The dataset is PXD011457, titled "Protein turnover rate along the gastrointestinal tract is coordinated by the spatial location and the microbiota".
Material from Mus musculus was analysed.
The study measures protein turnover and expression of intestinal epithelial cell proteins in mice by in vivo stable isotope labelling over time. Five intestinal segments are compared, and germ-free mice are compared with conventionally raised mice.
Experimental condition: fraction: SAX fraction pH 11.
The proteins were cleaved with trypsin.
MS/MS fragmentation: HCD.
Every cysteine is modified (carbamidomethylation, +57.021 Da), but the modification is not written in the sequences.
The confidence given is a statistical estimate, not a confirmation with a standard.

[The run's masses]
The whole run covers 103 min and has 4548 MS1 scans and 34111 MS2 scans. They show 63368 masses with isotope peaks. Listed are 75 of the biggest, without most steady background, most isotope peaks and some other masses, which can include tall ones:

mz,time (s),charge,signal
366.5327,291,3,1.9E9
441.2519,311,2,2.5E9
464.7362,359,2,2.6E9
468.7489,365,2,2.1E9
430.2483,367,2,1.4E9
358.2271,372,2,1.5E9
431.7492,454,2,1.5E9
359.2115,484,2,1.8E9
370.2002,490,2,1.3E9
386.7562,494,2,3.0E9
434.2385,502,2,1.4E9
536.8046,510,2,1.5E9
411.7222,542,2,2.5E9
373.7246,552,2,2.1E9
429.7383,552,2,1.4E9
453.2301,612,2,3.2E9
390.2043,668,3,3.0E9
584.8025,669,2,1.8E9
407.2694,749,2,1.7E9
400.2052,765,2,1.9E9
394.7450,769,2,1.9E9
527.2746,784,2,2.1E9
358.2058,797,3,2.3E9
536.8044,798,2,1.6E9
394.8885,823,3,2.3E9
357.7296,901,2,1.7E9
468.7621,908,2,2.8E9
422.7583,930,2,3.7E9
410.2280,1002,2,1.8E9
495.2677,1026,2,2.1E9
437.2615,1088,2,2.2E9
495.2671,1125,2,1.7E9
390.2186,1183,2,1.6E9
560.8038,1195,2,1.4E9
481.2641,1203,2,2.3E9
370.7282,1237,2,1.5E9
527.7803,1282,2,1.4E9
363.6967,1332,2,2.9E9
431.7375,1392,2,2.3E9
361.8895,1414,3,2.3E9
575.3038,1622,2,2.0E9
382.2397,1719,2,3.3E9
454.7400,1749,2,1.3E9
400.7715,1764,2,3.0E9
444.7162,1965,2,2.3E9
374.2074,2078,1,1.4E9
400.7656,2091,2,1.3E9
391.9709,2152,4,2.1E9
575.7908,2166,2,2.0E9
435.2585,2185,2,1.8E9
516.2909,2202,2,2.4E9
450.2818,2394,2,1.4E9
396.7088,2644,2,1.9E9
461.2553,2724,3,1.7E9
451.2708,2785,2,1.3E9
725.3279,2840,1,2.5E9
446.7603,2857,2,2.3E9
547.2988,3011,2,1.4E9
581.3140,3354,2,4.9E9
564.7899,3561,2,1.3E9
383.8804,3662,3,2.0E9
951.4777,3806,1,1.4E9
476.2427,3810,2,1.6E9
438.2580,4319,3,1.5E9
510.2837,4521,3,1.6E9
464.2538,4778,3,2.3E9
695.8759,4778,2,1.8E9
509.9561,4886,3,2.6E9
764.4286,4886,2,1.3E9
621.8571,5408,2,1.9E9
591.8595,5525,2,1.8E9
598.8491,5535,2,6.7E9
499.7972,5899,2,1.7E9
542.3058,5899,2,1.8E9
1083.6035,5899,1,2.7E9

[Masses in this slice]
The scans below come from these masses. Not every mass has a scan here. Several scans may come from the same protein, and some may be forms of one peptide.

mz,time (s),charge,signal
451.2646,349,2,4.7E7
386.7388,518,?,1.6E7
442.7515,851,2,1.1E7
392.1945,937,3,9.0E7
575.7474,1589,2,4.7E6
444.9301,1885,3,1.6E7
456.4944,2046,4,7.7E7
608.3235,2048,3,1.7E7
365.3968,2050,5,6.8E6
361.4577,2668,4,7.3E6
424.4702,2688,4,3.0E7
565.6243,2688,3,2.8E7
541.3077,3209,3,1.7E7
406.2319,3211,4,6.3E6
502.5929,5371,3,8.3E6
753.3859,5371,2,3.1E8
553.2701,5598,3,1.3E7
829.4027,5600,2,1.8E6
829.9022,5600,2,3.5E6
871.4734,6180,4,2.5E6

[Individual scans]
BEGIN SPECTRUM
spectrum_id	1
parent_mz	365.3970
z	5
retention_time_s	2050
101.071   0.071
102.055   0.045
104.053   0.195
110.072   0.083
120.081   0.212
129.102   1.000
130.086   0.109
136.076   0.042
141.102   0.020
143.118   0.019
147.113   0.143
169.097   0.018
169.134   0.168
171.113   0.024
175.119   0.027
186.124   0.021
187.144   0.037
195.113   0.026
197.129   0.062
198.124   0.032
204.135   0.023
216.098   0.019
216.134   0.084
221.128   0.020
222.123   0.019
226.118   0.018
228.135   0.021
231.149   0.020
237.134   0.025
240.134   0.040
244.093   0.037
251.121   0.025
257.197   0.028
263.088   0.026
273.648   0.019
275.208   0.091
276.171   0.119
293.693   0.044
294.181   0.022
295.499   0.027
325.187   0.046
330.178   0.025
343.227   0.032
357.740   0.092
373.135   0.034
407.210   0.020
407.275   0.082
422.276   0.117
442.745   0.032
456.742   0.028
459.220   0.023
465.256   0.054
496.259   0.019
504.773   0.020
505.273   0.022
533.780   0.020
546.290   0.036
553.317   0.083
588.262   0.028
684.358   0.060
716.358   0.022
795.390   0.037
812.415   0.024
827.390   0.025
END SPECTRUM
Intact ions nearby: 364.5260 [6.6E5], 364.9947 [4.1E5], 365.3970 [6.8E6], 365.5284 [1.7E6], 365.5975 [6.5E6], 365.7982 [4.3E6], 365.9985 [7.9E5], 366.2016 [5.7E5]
Best hit: VSKNEEKPVQMMFKK
Confidence: 0.99
Not ruled out: none in contention
Fragment annotation: 147.11 y(1), 275.21 y(2), 422.28 y(3), 553.32 y(4), 684.36 y(5), 812.42 y(6), 504.77 y(8)²⁺, 546.29 y(13)³⁺, 456.74 b(8)²⁺, 129.10 y(1)-H2O, 130.09 y(1)-NH3, 257.20 y(2)-H2O, 795.39 y(6)-NH3, 496.26 y(8)-NH3²⁺, 169.10 b(2)-H2O, 325.19 internal-PVQ, 330.18 internal-SKN, 373.14 internal-NEE, 407.21 internal-MFK, 459.22 internal-SKNE, 101.07 imm Q, 102.06 imm E, 104.05 imm M, 120.08 imm F, 505.27 y(8)²⁺ isotope

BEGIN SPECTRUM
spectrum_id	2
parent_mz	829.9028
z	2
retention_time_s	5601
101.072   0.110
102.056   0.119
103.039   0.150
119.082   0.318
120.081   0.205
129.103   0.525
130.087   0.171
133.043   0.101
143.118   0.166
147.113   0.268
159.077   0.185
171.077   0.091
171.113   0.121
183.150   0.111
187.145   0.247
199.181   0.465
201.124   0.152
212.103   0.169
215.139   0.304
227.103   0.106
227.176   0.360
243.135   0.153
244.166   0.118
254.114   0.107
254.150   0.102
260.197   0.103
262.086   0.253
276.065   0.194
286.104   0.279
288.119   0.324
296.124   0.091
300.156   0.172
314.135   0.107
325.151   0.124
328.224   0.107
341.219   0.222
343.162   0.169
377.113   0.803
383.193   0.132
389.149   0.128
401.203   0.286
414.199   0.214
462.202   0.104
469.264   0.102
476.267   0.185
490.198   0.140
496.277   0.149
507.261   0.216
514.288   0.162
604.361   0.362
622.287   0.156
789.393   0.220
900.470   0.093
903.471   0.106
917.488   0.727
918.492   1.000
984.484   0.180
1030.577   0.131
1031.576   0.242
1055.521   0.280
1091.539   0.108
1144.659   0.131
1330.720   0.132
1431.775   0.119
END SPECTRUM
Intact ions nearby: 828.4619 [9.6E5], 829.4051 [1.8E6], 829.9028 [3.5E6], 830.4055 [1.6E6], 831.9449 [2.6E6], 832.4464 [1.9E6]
Best hit: TCDLLASFKDSCLK at M+1
Confidence: 0.99
Not ruled out: none in contention
Fragment annotation: 147.11 y(1), 260.20 y(2), 507.26 y(4), 622.29 y(5), 984.48 y(8), 1055.52 y(9), 262.09 b(2), 377.11 b(3), 490.20 b(4), 129.10 y(1)-H2O, 130.09 y(1)-NH3, 462.20 a(4), 389.15 internal-CDL, 120.08 imm F, 133.04 imm C(cam)

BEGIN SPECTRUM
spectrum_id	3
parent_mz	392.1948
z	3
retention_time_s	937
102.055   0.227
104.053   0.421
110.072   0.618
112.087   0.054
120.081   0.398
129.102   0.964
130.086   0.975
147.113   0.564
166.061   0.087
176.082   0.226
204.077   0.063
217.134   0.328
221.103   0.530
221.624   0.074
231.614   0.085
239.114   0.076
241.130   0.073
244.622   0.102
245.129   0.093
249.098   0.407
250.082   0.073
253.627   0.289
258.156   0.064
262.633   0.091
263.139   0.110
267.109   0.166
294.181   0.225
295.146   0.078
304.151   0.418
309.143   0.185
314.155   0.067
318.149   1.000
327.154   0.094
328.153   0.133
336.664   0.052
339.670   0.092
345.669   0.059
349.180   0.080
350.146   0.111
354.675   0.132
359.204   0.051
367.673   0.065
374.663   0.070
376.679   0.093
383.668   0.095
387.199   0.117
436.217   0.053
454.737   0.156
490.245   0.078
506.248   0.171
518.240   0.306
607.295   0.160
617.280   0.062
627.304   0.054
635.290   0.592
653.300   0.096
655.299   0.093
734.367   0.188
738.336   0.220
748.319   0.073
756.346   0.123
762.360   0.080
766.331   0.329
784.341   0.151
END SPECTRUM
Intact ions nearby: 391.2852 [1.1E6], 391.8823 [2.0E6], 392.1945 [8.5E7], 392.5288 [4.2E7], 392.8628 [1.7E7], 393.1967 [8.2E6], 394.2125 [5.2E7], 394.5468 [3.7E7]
Best hit: EHTREMPFK
Confidence: 0.99
Not ruled out: none in contention
Fragment annotation: 147.11 y(1), 294.18 y(2), 454.74 y(7)²⁺, 349.18 y(8)³⁺, 267.11 b(2), 262.63 b(4)²⁺, 653.30 b(5), 327.15 b(5)²⁺, 784.34 b(6), 129.10 y(1)-H2O, 130.09 y(1)-NH3, 249.10 b(2)-H2O, 350.15 b(3)-H2O, 506.25 b(4)-H2O, 253.63 b(4)-H2O²⁺, 635.29 b(5)-H2O, 318.15 b(5)-H2O²⁺, 766.33 b(6)-H2O, 383.67 b(6)-H2O²⁺, 102.06 a(1), 239.11 a(2), 756.35 a(6), 217.13 internal-PF-CO, 245.13 internal-PF, 258.16 internal-TR, 387.20 internal-TRE, 518.24 internal-TREM, 104.05 imm M, 110.07 imm H, 112.09 imm R-NH3, 120.08 imm F

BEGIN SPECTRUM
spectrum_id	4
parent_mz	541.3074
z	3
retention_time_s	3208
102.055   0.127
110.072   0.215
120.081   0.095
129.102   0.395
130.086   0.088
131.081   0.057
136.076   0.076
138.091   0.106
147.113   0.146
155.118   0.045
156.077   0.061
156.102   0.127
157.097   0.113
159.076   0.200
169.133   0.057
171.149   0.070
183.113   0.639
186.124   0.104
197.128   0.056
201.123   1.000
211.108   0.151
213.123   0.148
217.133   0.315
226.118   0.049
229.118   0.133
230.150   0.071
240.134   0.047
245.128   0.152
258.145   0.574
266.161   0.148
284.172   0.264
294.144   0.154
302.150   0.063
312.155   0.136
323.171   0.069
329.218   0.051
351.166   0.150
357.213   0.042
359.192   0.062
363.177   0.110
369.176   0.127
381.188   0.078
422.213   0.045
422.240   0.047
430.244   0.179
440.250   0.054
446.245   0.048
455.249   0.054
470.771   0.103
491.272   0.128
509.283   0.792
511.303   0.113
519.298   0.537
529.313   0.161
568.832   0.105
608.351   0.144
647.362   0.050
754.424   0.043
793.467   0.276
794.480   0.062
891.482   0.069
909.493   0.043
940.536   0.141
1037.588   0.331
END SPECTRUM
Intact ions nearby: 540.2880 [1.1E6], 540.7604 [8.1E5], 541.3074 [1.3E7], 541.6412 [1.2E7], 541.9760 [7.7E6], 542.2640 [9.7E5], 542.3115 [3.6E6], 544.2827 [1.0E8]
Best hit: EVTGVVPFGKVPQHK
Confidence: 0.99
Not ruled out: none in contention
Fragment annotation: 147.11 y(1), 284.17 y(2), 509.28 y(4), 608.35 y(5), 793.47 y(7), 940.54 y(8), 470.77 y(8)²⁺, 1037.59 y(9), 519.30 y(9)²⁺, 568.83 y(10)²⁺, 229.12 b(2), 129.10 y(1)-H2O, 130.09 y(1)-NH3, 266.16 y(2)-H2O, 491.27 y(4)-H2O, 211.11 b(2)-H2O, 312.16 b(3)-H2O, 369.18 b(4)-H2O, 102.06 a(1), 201.12 a(2), 131.08 internal-TG-CO, 157.10 internal-GV, 159.08 internal-TG, 169.13 internal-VP-CO, 186.12 internal-GK, 197.13 internal-VP, 217.13 internal-PF-CO, 226.12 internal-PQ, 240.13 internal-VTG-H2O, 245.13 internal-PF, 258.15 internal-VTG, 302.15 internal-PFG, 357.21 internal-VTGV, 363.18 internal-PQH, 430.24 internal-PFGK, 529.31 internal-PFGKV, 110.07 imm H, 120.08 imm F

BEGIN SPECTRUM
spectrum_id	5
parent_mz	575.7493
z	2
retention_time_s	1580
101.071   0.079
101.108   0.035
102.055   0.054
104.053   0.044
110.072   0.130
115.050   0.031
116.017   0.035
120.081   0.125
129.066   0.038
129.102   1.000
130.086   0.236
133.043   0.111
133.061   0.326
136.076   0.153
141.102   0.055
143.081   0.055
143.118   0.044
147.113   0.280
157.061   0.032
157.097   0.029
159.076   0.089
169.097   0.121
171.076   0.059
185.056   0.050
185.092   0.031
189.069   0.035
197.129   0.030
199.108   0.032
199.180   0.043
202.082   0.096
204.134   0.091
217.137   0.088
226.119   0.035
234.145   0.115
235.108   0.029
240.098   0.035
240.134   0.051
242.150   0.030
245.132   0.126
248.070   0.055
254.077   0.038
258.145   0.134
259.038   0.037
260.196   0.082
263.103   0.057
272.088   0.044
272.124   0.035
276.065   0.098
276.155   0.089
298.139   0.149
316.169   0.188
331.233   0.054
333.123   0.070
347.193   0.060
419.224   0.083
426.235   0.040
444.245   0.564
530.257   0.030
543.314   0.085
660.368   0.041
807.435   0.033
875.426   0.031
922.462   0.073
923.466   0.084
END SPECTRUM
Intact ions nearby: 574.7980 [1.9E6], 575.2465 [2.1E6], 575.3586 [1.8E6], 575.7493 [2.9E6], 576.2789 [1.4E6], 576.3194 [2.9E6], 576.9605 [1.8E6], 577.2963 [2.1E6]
Best hit: DCSNMVPAEK
Confidence: 0.99
Not ruled out: none in contention
Fragment annotation: 147.11 y(1), 276.16 y(2), 347.19 y(3), 444.25 y(4), 543.31 y(5), 875.43 y(8), 276.07 b(2), 129.10 y(1)-H2O, 130.09 y(1)-NH3, 258.15 y(2)-H2O, 426.24 y(4)-H2O, 248.07 a(2), 298.14 internal-PAE, 333.12 internal-SNM, 101.11 imm K, 102.06 imm E, 104.05 imm M, 133.04 imm C(cam)

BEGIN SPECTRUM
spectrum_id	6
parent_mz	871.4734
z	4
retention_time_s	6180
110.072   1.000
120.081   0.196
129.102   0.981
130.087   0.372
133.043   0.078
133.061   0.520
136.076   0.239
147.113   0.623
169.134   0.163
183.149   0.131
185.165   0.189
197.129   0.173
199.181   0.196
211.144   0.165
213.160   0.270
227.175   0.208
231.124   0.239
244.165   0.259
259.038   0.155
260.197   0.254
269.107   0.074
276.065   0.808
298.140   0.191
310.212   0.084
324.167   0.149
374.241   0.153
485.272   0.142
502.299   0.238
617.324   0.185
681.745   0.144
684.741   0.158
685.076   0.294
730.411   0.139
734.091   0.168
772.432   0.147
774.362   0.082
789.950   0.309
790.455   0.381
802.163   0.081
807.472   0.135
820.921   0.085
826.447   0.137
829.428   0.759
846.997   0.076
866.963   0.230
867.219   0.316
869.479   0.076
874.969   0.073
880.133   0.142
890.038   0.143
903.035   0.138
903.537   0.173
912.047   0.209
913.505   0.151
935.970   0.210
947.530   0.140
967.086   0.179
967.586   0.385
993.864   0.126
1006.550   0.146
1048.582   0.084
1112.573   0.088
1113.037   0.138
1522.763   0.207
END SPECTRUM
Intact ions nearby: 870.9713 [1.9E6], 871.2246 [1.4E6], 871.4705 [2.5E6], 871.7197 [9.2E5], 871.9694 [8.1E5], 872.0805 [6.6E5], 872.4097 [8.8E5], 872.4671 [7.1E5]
Best hit: unassigned

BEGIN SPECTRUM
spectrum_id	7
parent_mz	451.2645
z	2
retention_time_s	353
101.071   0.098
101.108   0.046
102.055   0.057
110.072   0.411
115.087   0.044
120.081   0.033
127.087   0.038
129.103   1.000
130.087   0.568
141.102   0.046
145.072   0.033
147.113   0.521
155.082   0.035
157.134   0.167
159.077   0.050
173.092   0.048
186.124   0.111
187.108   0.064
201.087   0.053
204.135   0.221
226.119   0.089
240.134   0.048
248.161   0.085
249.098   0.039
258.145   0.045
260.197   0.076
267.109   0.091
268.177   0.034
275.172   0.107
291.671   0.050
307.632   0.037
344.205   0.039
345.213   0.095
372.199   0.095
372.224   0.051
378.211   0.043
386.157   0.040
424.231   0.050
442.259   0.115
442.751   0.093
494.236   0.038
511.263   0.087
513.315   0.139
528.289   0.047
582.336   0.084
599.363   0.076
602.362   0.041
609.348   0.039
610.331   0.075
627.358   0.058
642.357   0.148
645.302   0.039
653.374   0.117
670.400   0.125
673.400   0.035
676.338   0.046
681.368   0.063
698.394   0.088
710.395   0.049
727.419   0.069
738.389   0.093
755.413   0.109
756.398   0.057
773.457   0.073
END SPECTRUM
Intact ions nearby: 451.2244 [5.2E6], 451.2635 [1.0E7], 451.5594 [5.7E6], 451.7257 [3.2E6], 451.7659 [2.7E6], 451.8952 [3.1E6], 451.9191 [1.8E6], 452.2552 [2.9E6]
Best hit: QGVRSVAGK
Confidence: 0.99
Not ruled out: none in contention
Fragment annotation: 147.11 y(1), 204.14 y(2), 275.17 y(3), 773.46 y(8), 528.29 b(5), 627.36 b(6), 698.39 b(7), 755.41 b(8), 378.21 b(8)²⁺, 129.10 y(1)-H2O, 130.09 y(1)-NH3, 186.12 y(2)-H2O, 187.11 y(2)-NH3, 258.15 y(3)-NH3, 599.36 y(6)-H2O, 424.23 b(4)-NH3, 511.26 b(5)-NH3, 609.35 b(6)-H2O, 610.33 b(6)-NH3, 681.37 b(7)-NH3, 738.39 b(8)-NH3, 101.07 a(1), 670.40 a(7), 727.42 a(8), 442.26 prec-H2O²⁺, 442.75 prec-NH3²⁺, 101.11 imm K

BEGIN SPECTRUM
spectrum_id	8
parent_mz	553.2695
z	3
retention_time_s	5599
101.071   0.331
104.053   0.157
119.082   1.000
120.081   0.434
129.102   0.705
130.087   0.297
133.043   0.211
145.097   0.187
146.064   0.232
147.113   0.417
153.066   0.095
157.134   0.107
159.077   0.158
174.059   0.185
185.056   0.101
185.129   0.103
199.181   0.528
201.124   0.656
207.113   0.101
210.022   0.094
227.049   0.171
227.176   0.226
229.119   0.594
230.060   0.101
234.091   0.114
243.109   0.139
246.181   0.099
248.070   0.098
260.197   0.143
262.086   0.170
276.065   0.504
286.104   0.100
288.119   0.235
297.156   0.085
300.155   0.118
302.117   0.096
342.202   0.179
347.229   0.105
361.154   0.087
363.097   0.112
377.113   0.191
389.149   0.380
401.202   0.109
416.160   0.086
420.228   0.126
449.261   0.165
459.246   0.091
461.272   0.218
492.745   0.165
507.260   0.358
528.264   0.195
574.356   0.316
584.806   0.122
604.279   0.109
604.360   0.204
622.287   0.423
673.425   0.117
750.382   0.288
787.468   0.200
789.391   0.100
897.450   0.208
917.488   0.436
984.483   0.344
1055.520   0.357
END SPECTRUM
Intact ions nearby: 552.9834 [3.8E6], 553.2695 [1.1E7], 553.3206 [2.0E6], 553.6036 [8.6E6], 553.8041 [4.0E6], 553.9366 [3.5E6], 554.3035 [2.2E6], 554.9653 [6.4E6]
Best hit: TCDLLASFKDSCLK
Confidence: 0.99
Not ruled out: none in contention
Fragment annotation: 147.11 y(1), 260.20 y(2), 420.23 y(3), 507.26 y(4), 622.29 y(5), 750.38 y(6), 897.45 y(7), 984.48 y(8), 492.75 y(8)²⁺, 1055.52 y(9), 528.26 y(9)²⁺, 584.81 y(10)²⁺, 262.09 b(2), 377.11 b(3), 129.10 y(1)-H2O, 130.09 y(1)-NH3, 604.28 y(5)-H2O, 234.09 a(2), 342.20 internal-DLL, 361.15 internal-SCL, 363.10 internal-DSC, 389.15 internal-CDL, 120.08 imm F, 133.04 imm C(cam)

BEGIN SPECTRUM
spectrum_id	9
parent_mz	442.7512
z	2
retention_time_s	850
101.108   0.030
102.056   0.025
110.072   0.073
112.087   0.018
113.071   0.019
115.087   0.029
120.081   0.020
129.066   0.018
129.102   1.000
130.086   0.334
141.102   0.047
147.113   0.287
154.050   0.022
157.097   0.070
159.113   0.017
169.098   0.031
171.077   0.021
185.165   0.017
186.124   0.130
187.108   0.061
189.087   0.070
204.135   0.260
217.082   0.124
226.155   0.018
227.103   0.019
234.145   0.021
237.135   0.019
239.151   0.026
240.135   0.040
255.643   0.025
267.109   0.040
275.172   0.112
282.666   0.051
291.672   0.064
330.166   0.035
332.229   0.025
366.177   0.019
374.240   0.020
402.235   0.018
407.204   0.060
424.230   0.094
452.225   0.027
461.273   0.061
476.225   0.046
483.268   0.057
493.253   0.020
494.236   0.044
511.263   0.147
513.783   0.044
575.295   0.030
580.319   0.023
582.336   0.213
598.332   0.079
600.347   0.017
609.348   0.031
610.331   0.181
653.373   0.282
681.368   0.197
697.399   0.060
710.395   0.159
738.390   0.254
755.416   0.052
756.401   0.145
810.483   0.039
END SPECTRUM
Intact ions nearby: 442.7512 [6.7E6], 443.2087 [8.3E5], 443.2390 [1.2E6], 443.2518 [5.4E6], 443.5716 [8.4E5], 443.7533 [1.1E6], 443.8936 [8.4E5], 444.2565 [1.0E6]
Relative to scan 7, this peptide measures about 17.03 Da lighter. Recurring here: scan 7's y(1), y(2) and y(3). Shifted by that mass: scan 7's b(5) to 511.26, b(6) to 610.33, b(7) to 681.37, b(8) to 738.39.
Best hit: [Gln->pyro-Glu]-QGVRSVAGK
Confidence: 0.99
Not ruled out: none in contention
Fragment annotation: 147.11 y(1), 204.14 y(2), 275.17 y(3), 374.24 y(4), 461.27 y(5), 424.23 b(4), 511.26 b(5), 610.33 b(6), 681.37 b(7), 738.39 b(8), 129.10 y(1)-H2O, 130.09 y(1)-NH3, 186.12 y(2)-H2O, 187.11 y(2)-NH3, 600.35 y(6)-NH3, 407.20 b(4)-NH3, 493.25 b(5)-H2O, 494.24 b(5)-NH3, 240.14 a(3), 483.27 a(5), 582.34 a(6), 653.37 a(7), 710.40 a(8), 101.11 imm K, 112.09 imm R-NH3

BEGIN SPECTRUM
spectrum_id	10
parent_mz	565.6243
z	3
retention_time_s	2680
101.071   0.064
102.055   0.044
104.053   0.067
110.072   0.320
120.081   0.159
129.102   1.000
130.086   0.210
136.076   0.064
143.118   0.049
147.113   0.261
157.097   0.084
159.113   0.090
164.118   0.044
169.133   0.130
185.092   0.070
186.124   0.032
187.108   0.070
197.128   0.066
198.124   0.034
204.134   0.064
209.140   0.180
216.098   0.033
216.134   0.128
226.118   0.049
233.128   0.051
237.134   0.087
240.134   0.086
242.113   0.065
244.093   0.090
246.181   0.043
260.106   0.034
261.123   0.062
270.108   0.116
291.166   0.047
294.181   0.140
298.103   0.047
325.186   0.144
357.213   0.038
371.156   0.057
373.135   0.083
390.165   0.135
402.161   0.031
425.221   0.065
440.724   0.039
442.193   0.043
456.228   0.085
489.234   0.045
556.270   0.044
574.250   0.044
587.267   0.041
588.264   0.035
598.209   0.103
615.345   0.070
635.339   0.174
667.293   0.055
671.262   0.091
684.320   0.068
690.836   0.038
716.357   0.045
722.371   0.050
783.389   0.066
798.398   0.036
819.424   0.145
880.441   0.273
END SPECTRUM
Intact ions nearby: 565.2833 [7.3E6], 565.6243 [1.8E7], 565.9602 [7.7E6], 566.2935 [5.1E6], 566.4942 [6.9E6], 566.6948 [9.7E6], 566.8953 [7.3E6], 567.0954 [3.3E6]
Against scan 1, this peptide measures about 128.10 Da lighter. Recurring here: that scan's y(1). Moved by the same mass, divided by the ion's charge: that scan's y(3) to 294.18 (y(2) here), y(4) to 425.22 (y(3) here), y(6) to 684.32 (y(5) here), y(8)²⁺ to 440.72 (y(7)²⁺ here).
Best hit: VSKNEEKPVQMMFK
Confidence: 0.99
Not ruled out: none in contention
Fragment annotation: 147.11 y(1), 294.18 y(2), 425.22 y(3), 684.32 y(5), 783.39 y(6), 880.44 y(7), 440.72 y(7)²⁺, 690.84 y(11)²⁺, 798.40 y(13)²⁺, 187.11 b(2), 129.10 y(1)-H2O, 130.09 y(1)-NH3, 667.29 y(5)-NH3, 159.11 a(2), 325.19 internal-PVQ, 373.14 internal-NEE, 456.23 internal-PVQM, 587.27 internal-PVQMM, 101.07 imm Q, 102.06 imm E, 104.05 imm M, 120.08 imm F

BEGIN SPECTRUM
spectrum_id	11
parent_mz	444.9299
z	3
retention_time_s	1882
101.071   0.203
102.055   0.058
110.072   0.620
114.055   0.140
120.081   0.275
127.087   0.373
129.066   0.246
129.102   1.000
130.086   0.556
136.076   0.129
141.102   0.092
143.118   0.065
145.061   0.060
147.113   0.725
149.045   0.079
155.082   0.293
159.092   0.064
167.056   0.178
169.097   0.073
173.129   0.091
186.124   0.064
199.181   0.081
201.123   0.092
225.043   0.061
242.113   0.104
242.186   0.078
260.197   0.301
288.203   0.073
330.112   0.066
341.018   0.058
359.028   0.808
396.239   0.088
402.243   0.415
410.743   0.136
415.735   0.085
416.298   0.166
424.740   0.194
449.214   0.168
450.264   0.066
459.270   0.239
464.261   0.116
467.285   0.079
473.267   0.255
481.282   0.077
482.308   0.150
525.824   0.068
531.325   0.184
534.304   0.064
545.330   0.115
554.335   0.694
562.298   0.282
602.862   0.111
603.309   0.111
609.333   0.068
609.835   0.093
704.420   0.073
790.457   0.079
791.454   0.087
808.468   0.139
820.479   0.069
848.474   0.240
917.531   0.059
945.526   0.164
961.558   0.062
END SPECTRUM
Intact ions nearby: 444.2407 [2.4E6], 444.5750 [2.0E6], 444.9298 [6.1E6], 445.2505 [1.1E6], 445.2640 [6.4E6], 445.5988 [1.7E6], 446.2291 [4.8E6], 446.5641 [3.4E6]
Best hit: AGPGSPLRVTHIK
Confidence: 0.99
Not ruled out: none in contention
Fragment annotation: 147.11 y(1), 260.20 y(2), 482.31 y(8)²⁺, 525.82 y(9)²⁺, 554.34 y(10)²⁺, 602.86 y(11)²⁺, 402.24 y(11)³⁺, 129.07 b(2), 129.10 y(1)-H2O, 130.09 y(1)-NH3, 242.19 y(2)-H2O, 545.33 y(10)-H2O²⁺, 449.21 b(6)-H2O, 562.30 b(7)-H2O, 101.07 a(2), 242.11 internal-PGS, 704.42 internal-PLRVTH, 110.07 imm H

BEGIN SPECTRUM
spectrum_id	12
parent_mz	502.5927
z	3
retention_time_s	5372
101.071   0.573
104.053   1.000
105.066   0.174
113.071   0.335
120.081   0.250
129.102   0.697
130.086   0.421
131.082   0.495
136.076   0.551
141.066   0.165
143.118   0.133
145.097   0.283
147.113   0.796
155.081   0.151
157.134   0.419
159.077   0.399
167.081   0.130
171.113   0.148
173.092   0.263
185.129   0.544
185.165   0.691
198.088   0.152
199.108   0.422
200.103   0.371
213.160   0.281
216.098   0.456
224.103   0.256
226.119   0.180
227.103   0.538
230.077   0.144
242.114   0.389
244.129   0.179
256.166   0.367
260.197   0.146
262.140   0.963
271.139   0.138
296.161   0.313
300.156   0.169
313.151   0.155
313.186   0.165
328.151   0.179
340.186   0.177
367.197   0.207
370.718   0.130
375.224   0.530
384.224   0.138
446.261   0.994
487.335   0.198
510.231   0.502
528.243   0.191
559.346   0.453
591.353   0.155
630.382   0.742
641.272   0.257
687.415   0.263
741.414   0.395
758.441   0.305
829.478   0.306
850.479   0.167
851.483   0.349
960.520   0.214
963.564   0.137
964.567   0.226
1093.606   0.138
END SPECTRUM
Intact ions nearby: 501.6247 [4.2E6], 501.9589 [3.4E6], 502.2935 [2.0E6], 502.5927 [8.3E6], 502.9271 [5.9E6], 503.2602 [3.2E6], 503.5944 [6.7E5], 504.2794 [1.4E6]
Best hit: GTTASQMAQALALDK
Confidence: 0.99
Not ruled out: none in contention
Fragment annotation: 147.11 y(1), 262.14 y(2), 375.22 y(3), 446.26 y(4), 559.35 y(5), 630.38 y(6), 758.44 y(7), 829.48 y(8), 960.52 y(9), 159.08 b(2), 129.10 y(1)-H2O, 130.09 y(1)-NH3, 244.13 y(2)-H2O, 741.41 y(7)-NH3, 370.72 y(7)-H2O²⁺, 141.07 b(2)-H2O, 242.11 b(3)-H2O, 313.15 b(4)-H2O, 528.24 b(6)-H2O, 131.08 a(2), 145.10 internal-TA-CO, 155.08 internal-TA-H2O, 157.13 internal-AL-CO, 173.09 internal-TA, 185.13 internal-AL, 198.09 internal-SQ-H2O, 200.10 internal-AQ, 216.10 internal-SQ, 256.17 internal-ALA, 271.14 internal-AQA, 300.16 internal-ALD, 313.19 internal-QAL, 384.22 internal-AQAL, 101.07 imm Q, 104.05 imm M
Probable second peptide in the scan: VLTPELYAELRAK, charge 3, m/z 501.62; its peaks: 213.16 b(2), 487.34 y(4), 687.42 y(6), 850.48 y(7), 963.56 y(8)

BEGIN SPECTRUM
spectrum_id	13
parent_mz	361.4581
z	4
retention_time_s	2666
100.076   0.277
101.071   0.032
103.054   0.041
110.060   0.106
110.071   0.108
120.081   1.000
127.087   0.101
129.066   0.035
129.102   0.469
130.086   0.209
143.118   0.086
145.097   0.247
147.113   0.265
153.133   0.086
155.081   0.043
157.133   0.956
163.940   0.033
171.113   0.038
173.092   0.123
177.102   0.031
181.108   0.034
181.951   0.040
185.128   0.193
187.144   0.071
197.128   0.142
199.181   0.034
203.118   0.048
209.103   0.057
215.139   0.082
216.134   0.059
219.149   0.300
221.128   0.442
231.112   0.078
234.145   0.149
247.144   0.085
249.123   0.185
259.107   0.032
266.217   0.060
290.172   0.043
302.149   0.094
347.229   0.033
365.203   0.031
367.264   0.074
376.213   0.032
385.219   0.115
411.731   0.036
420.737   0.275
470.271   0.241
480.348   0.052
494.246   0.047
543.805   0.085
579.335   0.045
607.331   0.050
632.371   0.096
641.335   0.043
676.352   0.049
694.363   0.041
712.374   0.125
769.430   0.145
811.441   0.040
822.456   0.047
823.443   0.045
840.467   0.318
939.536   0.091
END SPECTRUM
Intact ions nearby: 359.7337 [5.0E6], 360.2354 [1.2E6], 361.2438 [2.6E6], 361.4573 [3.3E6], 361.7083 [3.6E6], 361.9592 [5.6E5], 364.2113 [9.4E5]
Best hit: ALATFVAHRELSK
Confidence: 0.99
Not ruled out: none in contention
Fragment annotation: 147.11 y(1), 234.15 y(2), 347.23 y(3), 632.37 y(5), 769.43 y(6), 385.22 y(6)²⁺, 840.47 y(7), 420.74 y(7)²⁺, 939.54 y(8), 470.27 y(8)²⁺, 543.81 y(9)²⁺, 185.13 b(2), 811.44 b(8), 129.10 y(1)-H2O, 130.09 y(1)-NH3, 216.13 y(2)-H2O, 376.21 y(6)-H2O²⁺, 822.46 y(7)-H2O, 823.44 y(7)-NH3, 411.73 y(7)-H2O²⁺, 157.13 a(2), 143.12 internal-VA-CO, 145.10 internal-AT-CO, 155.08 internal-AT-H2O, 171.11 internal-VA, 173.09 internal-AT, 181.11 internal-AH-CO, 209.10 internal-AH, 219.15 internal-FV-CO, 221.13 internal-TF-CO, 231.11 internal-TF-H2O, 247.14 internal-FV, 249.12 internal-TF, 365.20 internal-AHR, 494.25 internal-AHRE, 110.07 imm H, 120.08 imm F

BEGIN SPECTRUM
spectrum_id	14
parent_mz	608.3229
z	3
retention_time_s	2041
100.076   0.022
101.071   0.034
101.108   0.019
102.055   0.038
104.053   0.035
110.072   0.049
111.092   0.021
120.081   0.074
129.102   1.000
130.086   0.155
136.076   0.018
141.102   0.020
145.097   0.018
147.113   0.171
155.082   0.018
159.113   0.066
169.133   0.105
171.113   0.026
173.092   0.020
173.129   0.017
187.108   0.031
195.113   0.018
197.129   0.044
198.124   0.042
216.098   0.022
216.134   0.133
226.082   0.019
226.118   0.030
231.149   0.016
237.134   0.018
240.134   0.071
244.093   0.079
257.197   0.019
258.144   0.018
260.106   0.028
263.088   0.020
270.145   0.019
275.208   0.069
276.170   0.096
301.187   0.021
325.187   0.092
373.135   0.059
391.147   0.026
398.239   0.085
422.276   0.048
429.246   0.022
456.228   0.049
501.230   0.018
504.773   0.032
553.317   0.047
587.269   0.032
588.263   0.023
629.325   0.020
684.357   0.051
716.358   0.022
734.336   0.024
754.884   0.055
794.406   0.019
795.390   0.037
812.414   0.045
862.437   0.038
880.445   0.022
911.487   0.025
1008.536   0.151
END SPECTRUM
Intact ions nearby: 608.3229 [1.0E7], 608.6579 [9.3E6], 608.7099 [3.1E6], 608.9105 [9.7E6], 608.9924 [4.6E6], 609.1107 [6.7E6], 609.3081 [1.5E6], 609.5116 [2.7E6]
The same neutral mass as scan 1, in a different charge state and at about the same time. Shared peaks include scan 1's y(1), y(2), y(3), y(4), y(5), y(6) and y(8)²⁺.
Best hit: VSKNEEKPVQMMFKK
Confidence: 0.99
Not ruled out: none in contention
Fragment annotation: 147.11 y(1), 275.21 y(2), 422.28 y(3), 553.32 y(4), 684.36 y(5), 812.41 y(6), 911.49 y(7), 1008.54 y(8), 504.77 y(8)²⁺, 754.88 y(12)²⁺, 187.11 b(2), 429.25 b(4), 129.10 y(1)-H2O, 130.09 y(1)-NH3, 257.20 y(2)-H2O, 795.39 y(6)-NH3, 159.11 a(2), 325.19 internal-PVQ, 373.14 internal-NEE, 391.15 internal-QMM, 456.23 internal-PVQM, 501.23 internal-KNEE, 587.27 internal-PVQMM, 734.34 internal-PVQMMF, 101.07 imm Q, 101.11 imm K, 102.06 imm E, 104.05 imm M, 120.08 imm F

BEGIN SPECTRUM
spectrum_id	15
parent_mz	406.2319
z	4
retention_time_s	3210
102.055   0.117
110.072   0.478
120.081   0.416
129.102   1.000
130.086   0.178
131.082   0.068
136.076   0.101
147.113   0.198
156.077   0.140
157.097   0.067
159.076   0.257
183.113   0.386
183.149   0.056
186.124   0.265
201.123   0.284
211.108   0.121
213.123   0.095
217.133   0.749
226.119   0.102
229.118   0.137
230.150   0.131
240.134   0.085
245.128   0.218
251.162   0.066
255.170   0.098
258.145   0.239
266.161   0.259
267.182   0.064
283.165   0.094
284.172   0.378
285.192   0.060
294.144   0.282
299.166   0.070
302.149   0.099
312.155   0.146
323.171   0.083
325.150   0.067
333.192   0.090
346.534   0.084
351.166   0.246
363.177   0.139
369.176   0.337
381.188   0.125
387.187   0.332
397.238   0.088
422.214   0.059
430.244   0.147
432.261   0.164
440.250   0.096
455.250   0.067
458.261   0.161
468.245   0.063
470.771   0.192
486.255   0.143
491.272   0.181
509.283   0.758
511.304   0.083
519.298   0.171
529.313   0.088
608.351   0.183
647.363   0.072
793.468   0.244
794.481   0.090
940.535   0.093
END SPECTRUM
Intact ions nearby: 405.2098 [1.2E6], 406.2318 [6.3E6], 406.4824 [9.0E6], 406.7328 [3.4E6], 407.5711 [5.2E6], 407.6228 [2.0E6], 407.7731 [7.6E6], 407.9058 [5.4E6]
Same neutral mass as scan 4, in a different charge state and at about the same time. The peaks in common include that scan's y(1), y(2), y(4), y(5), y(7), y(8), y(8)²⁺ and y(9)²⁺.
Best hit: EVTGVVPFGKVPQHK
Confidence: 0.99
Not ruled out: none in contention
Fragment annotation: 147.11 y(1), 284.17 y(2), 509.28 y(4), 608.35 y(5), 793.47 y(7), 397.24 y(7)²⁺, 940.54 y(8), 470.77 y(8)²⁺, 519.30 y(9)²⁺, 346.53 y(9)³⁺, 229.12 b(2), 387.19 b(4), 486.26 b(5), 129.10 y(1)-H2O, 130.09 y(1)-NH3, 266.16 y(2)-H2O, 491.27 y(4)-H2O, 211.11 b(2)-H2O, 312.16 b(3)-H2O, 369.18 b(4)-H2O, 468.25 b(5)-H2O, 102.06 a(1), 201.12 a(2), 458.26 a(5), 131.08 internal-TG-CO, 157.10 internal-GV, 159.08 internal-TG, 186.12 internal-GK, 217.13 internal-PF-CO, 226.12 internal-PQ, 240.13 internal-VTG-H2O, 245.13 internal-PF, 258.15 internal-VTG, 285.19 internal-GKV, 302.15 internal-PFG, 333.19 internal-FGK, 363.18 internal-PQH, 430.24 internal-PFGK, 432.26 internal-FGKV, 529.31 internal-PFGKV, 110.07 imm H, 120.08 imm F

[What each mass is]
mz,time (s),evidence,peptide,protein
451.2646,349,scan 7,QGVRSVAGK,Arfgap3
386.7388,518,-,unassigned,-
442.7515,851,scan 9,[Gln->pyro-Glu]-QGVRSVAGK,Arfgap3
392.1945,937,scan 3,EHTREMPFK,Serpinb6
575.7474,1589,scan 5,DCSNMVPAEK,Acot11
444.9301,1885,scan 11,AGPGSPLRVTHIK,Ptpn6
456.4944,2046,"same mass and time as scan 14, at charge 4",VSKNEEKPVQMMFKK,Serpinb6
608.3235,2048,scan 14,VSKNEEKPVQMMFKK,Serpinb6
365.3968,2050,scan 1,VSKNEEKPVQMMFKK,Serpinb6
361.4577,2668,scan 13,ALATFVAHRELSK,Acot11
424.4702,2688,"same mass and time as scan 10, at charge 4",VSKNEEKPVQMMFK,Serpinb6
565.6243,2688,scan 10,VSKNEEKPVQMMFK,Serpinb6
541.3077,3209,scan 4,EVTGVVPFGKVPQHK,Cyp27a1
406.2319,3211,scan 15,EVTGVVPFGKVPQHK,Cyp27a1
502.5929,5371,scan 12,GTTASQMAQALALDK,Serpinb6
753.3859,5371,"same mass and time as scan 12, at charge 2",GTTASQMAQALALDK,Serpinb6
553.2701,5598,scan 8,TCDLLASFKDSCLK,Serpinb6
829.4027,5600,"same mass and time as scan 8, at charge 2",TCDLLASFKDSCLK,Serpinb6
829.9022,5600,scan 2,TCDLLASFKDSCLK at M+1,Serpinb6
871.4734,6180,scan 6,unassigned,-

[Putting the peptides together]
- Scans 1, 2, 3, 8, 10, 12 and 14: 5 peptides of Serpin B6 (Serpinb6, Q60854). These scans cover residues 47-61, 101-114 and 182-205 of its 378 residues.
- Scans 5 and 13: 2 peptides of Acyl-coenzyme A thioesterase 11 (Acot11, Q8VHQ9). These scans cover residues 147-159 and 209-218 of its 594 residues.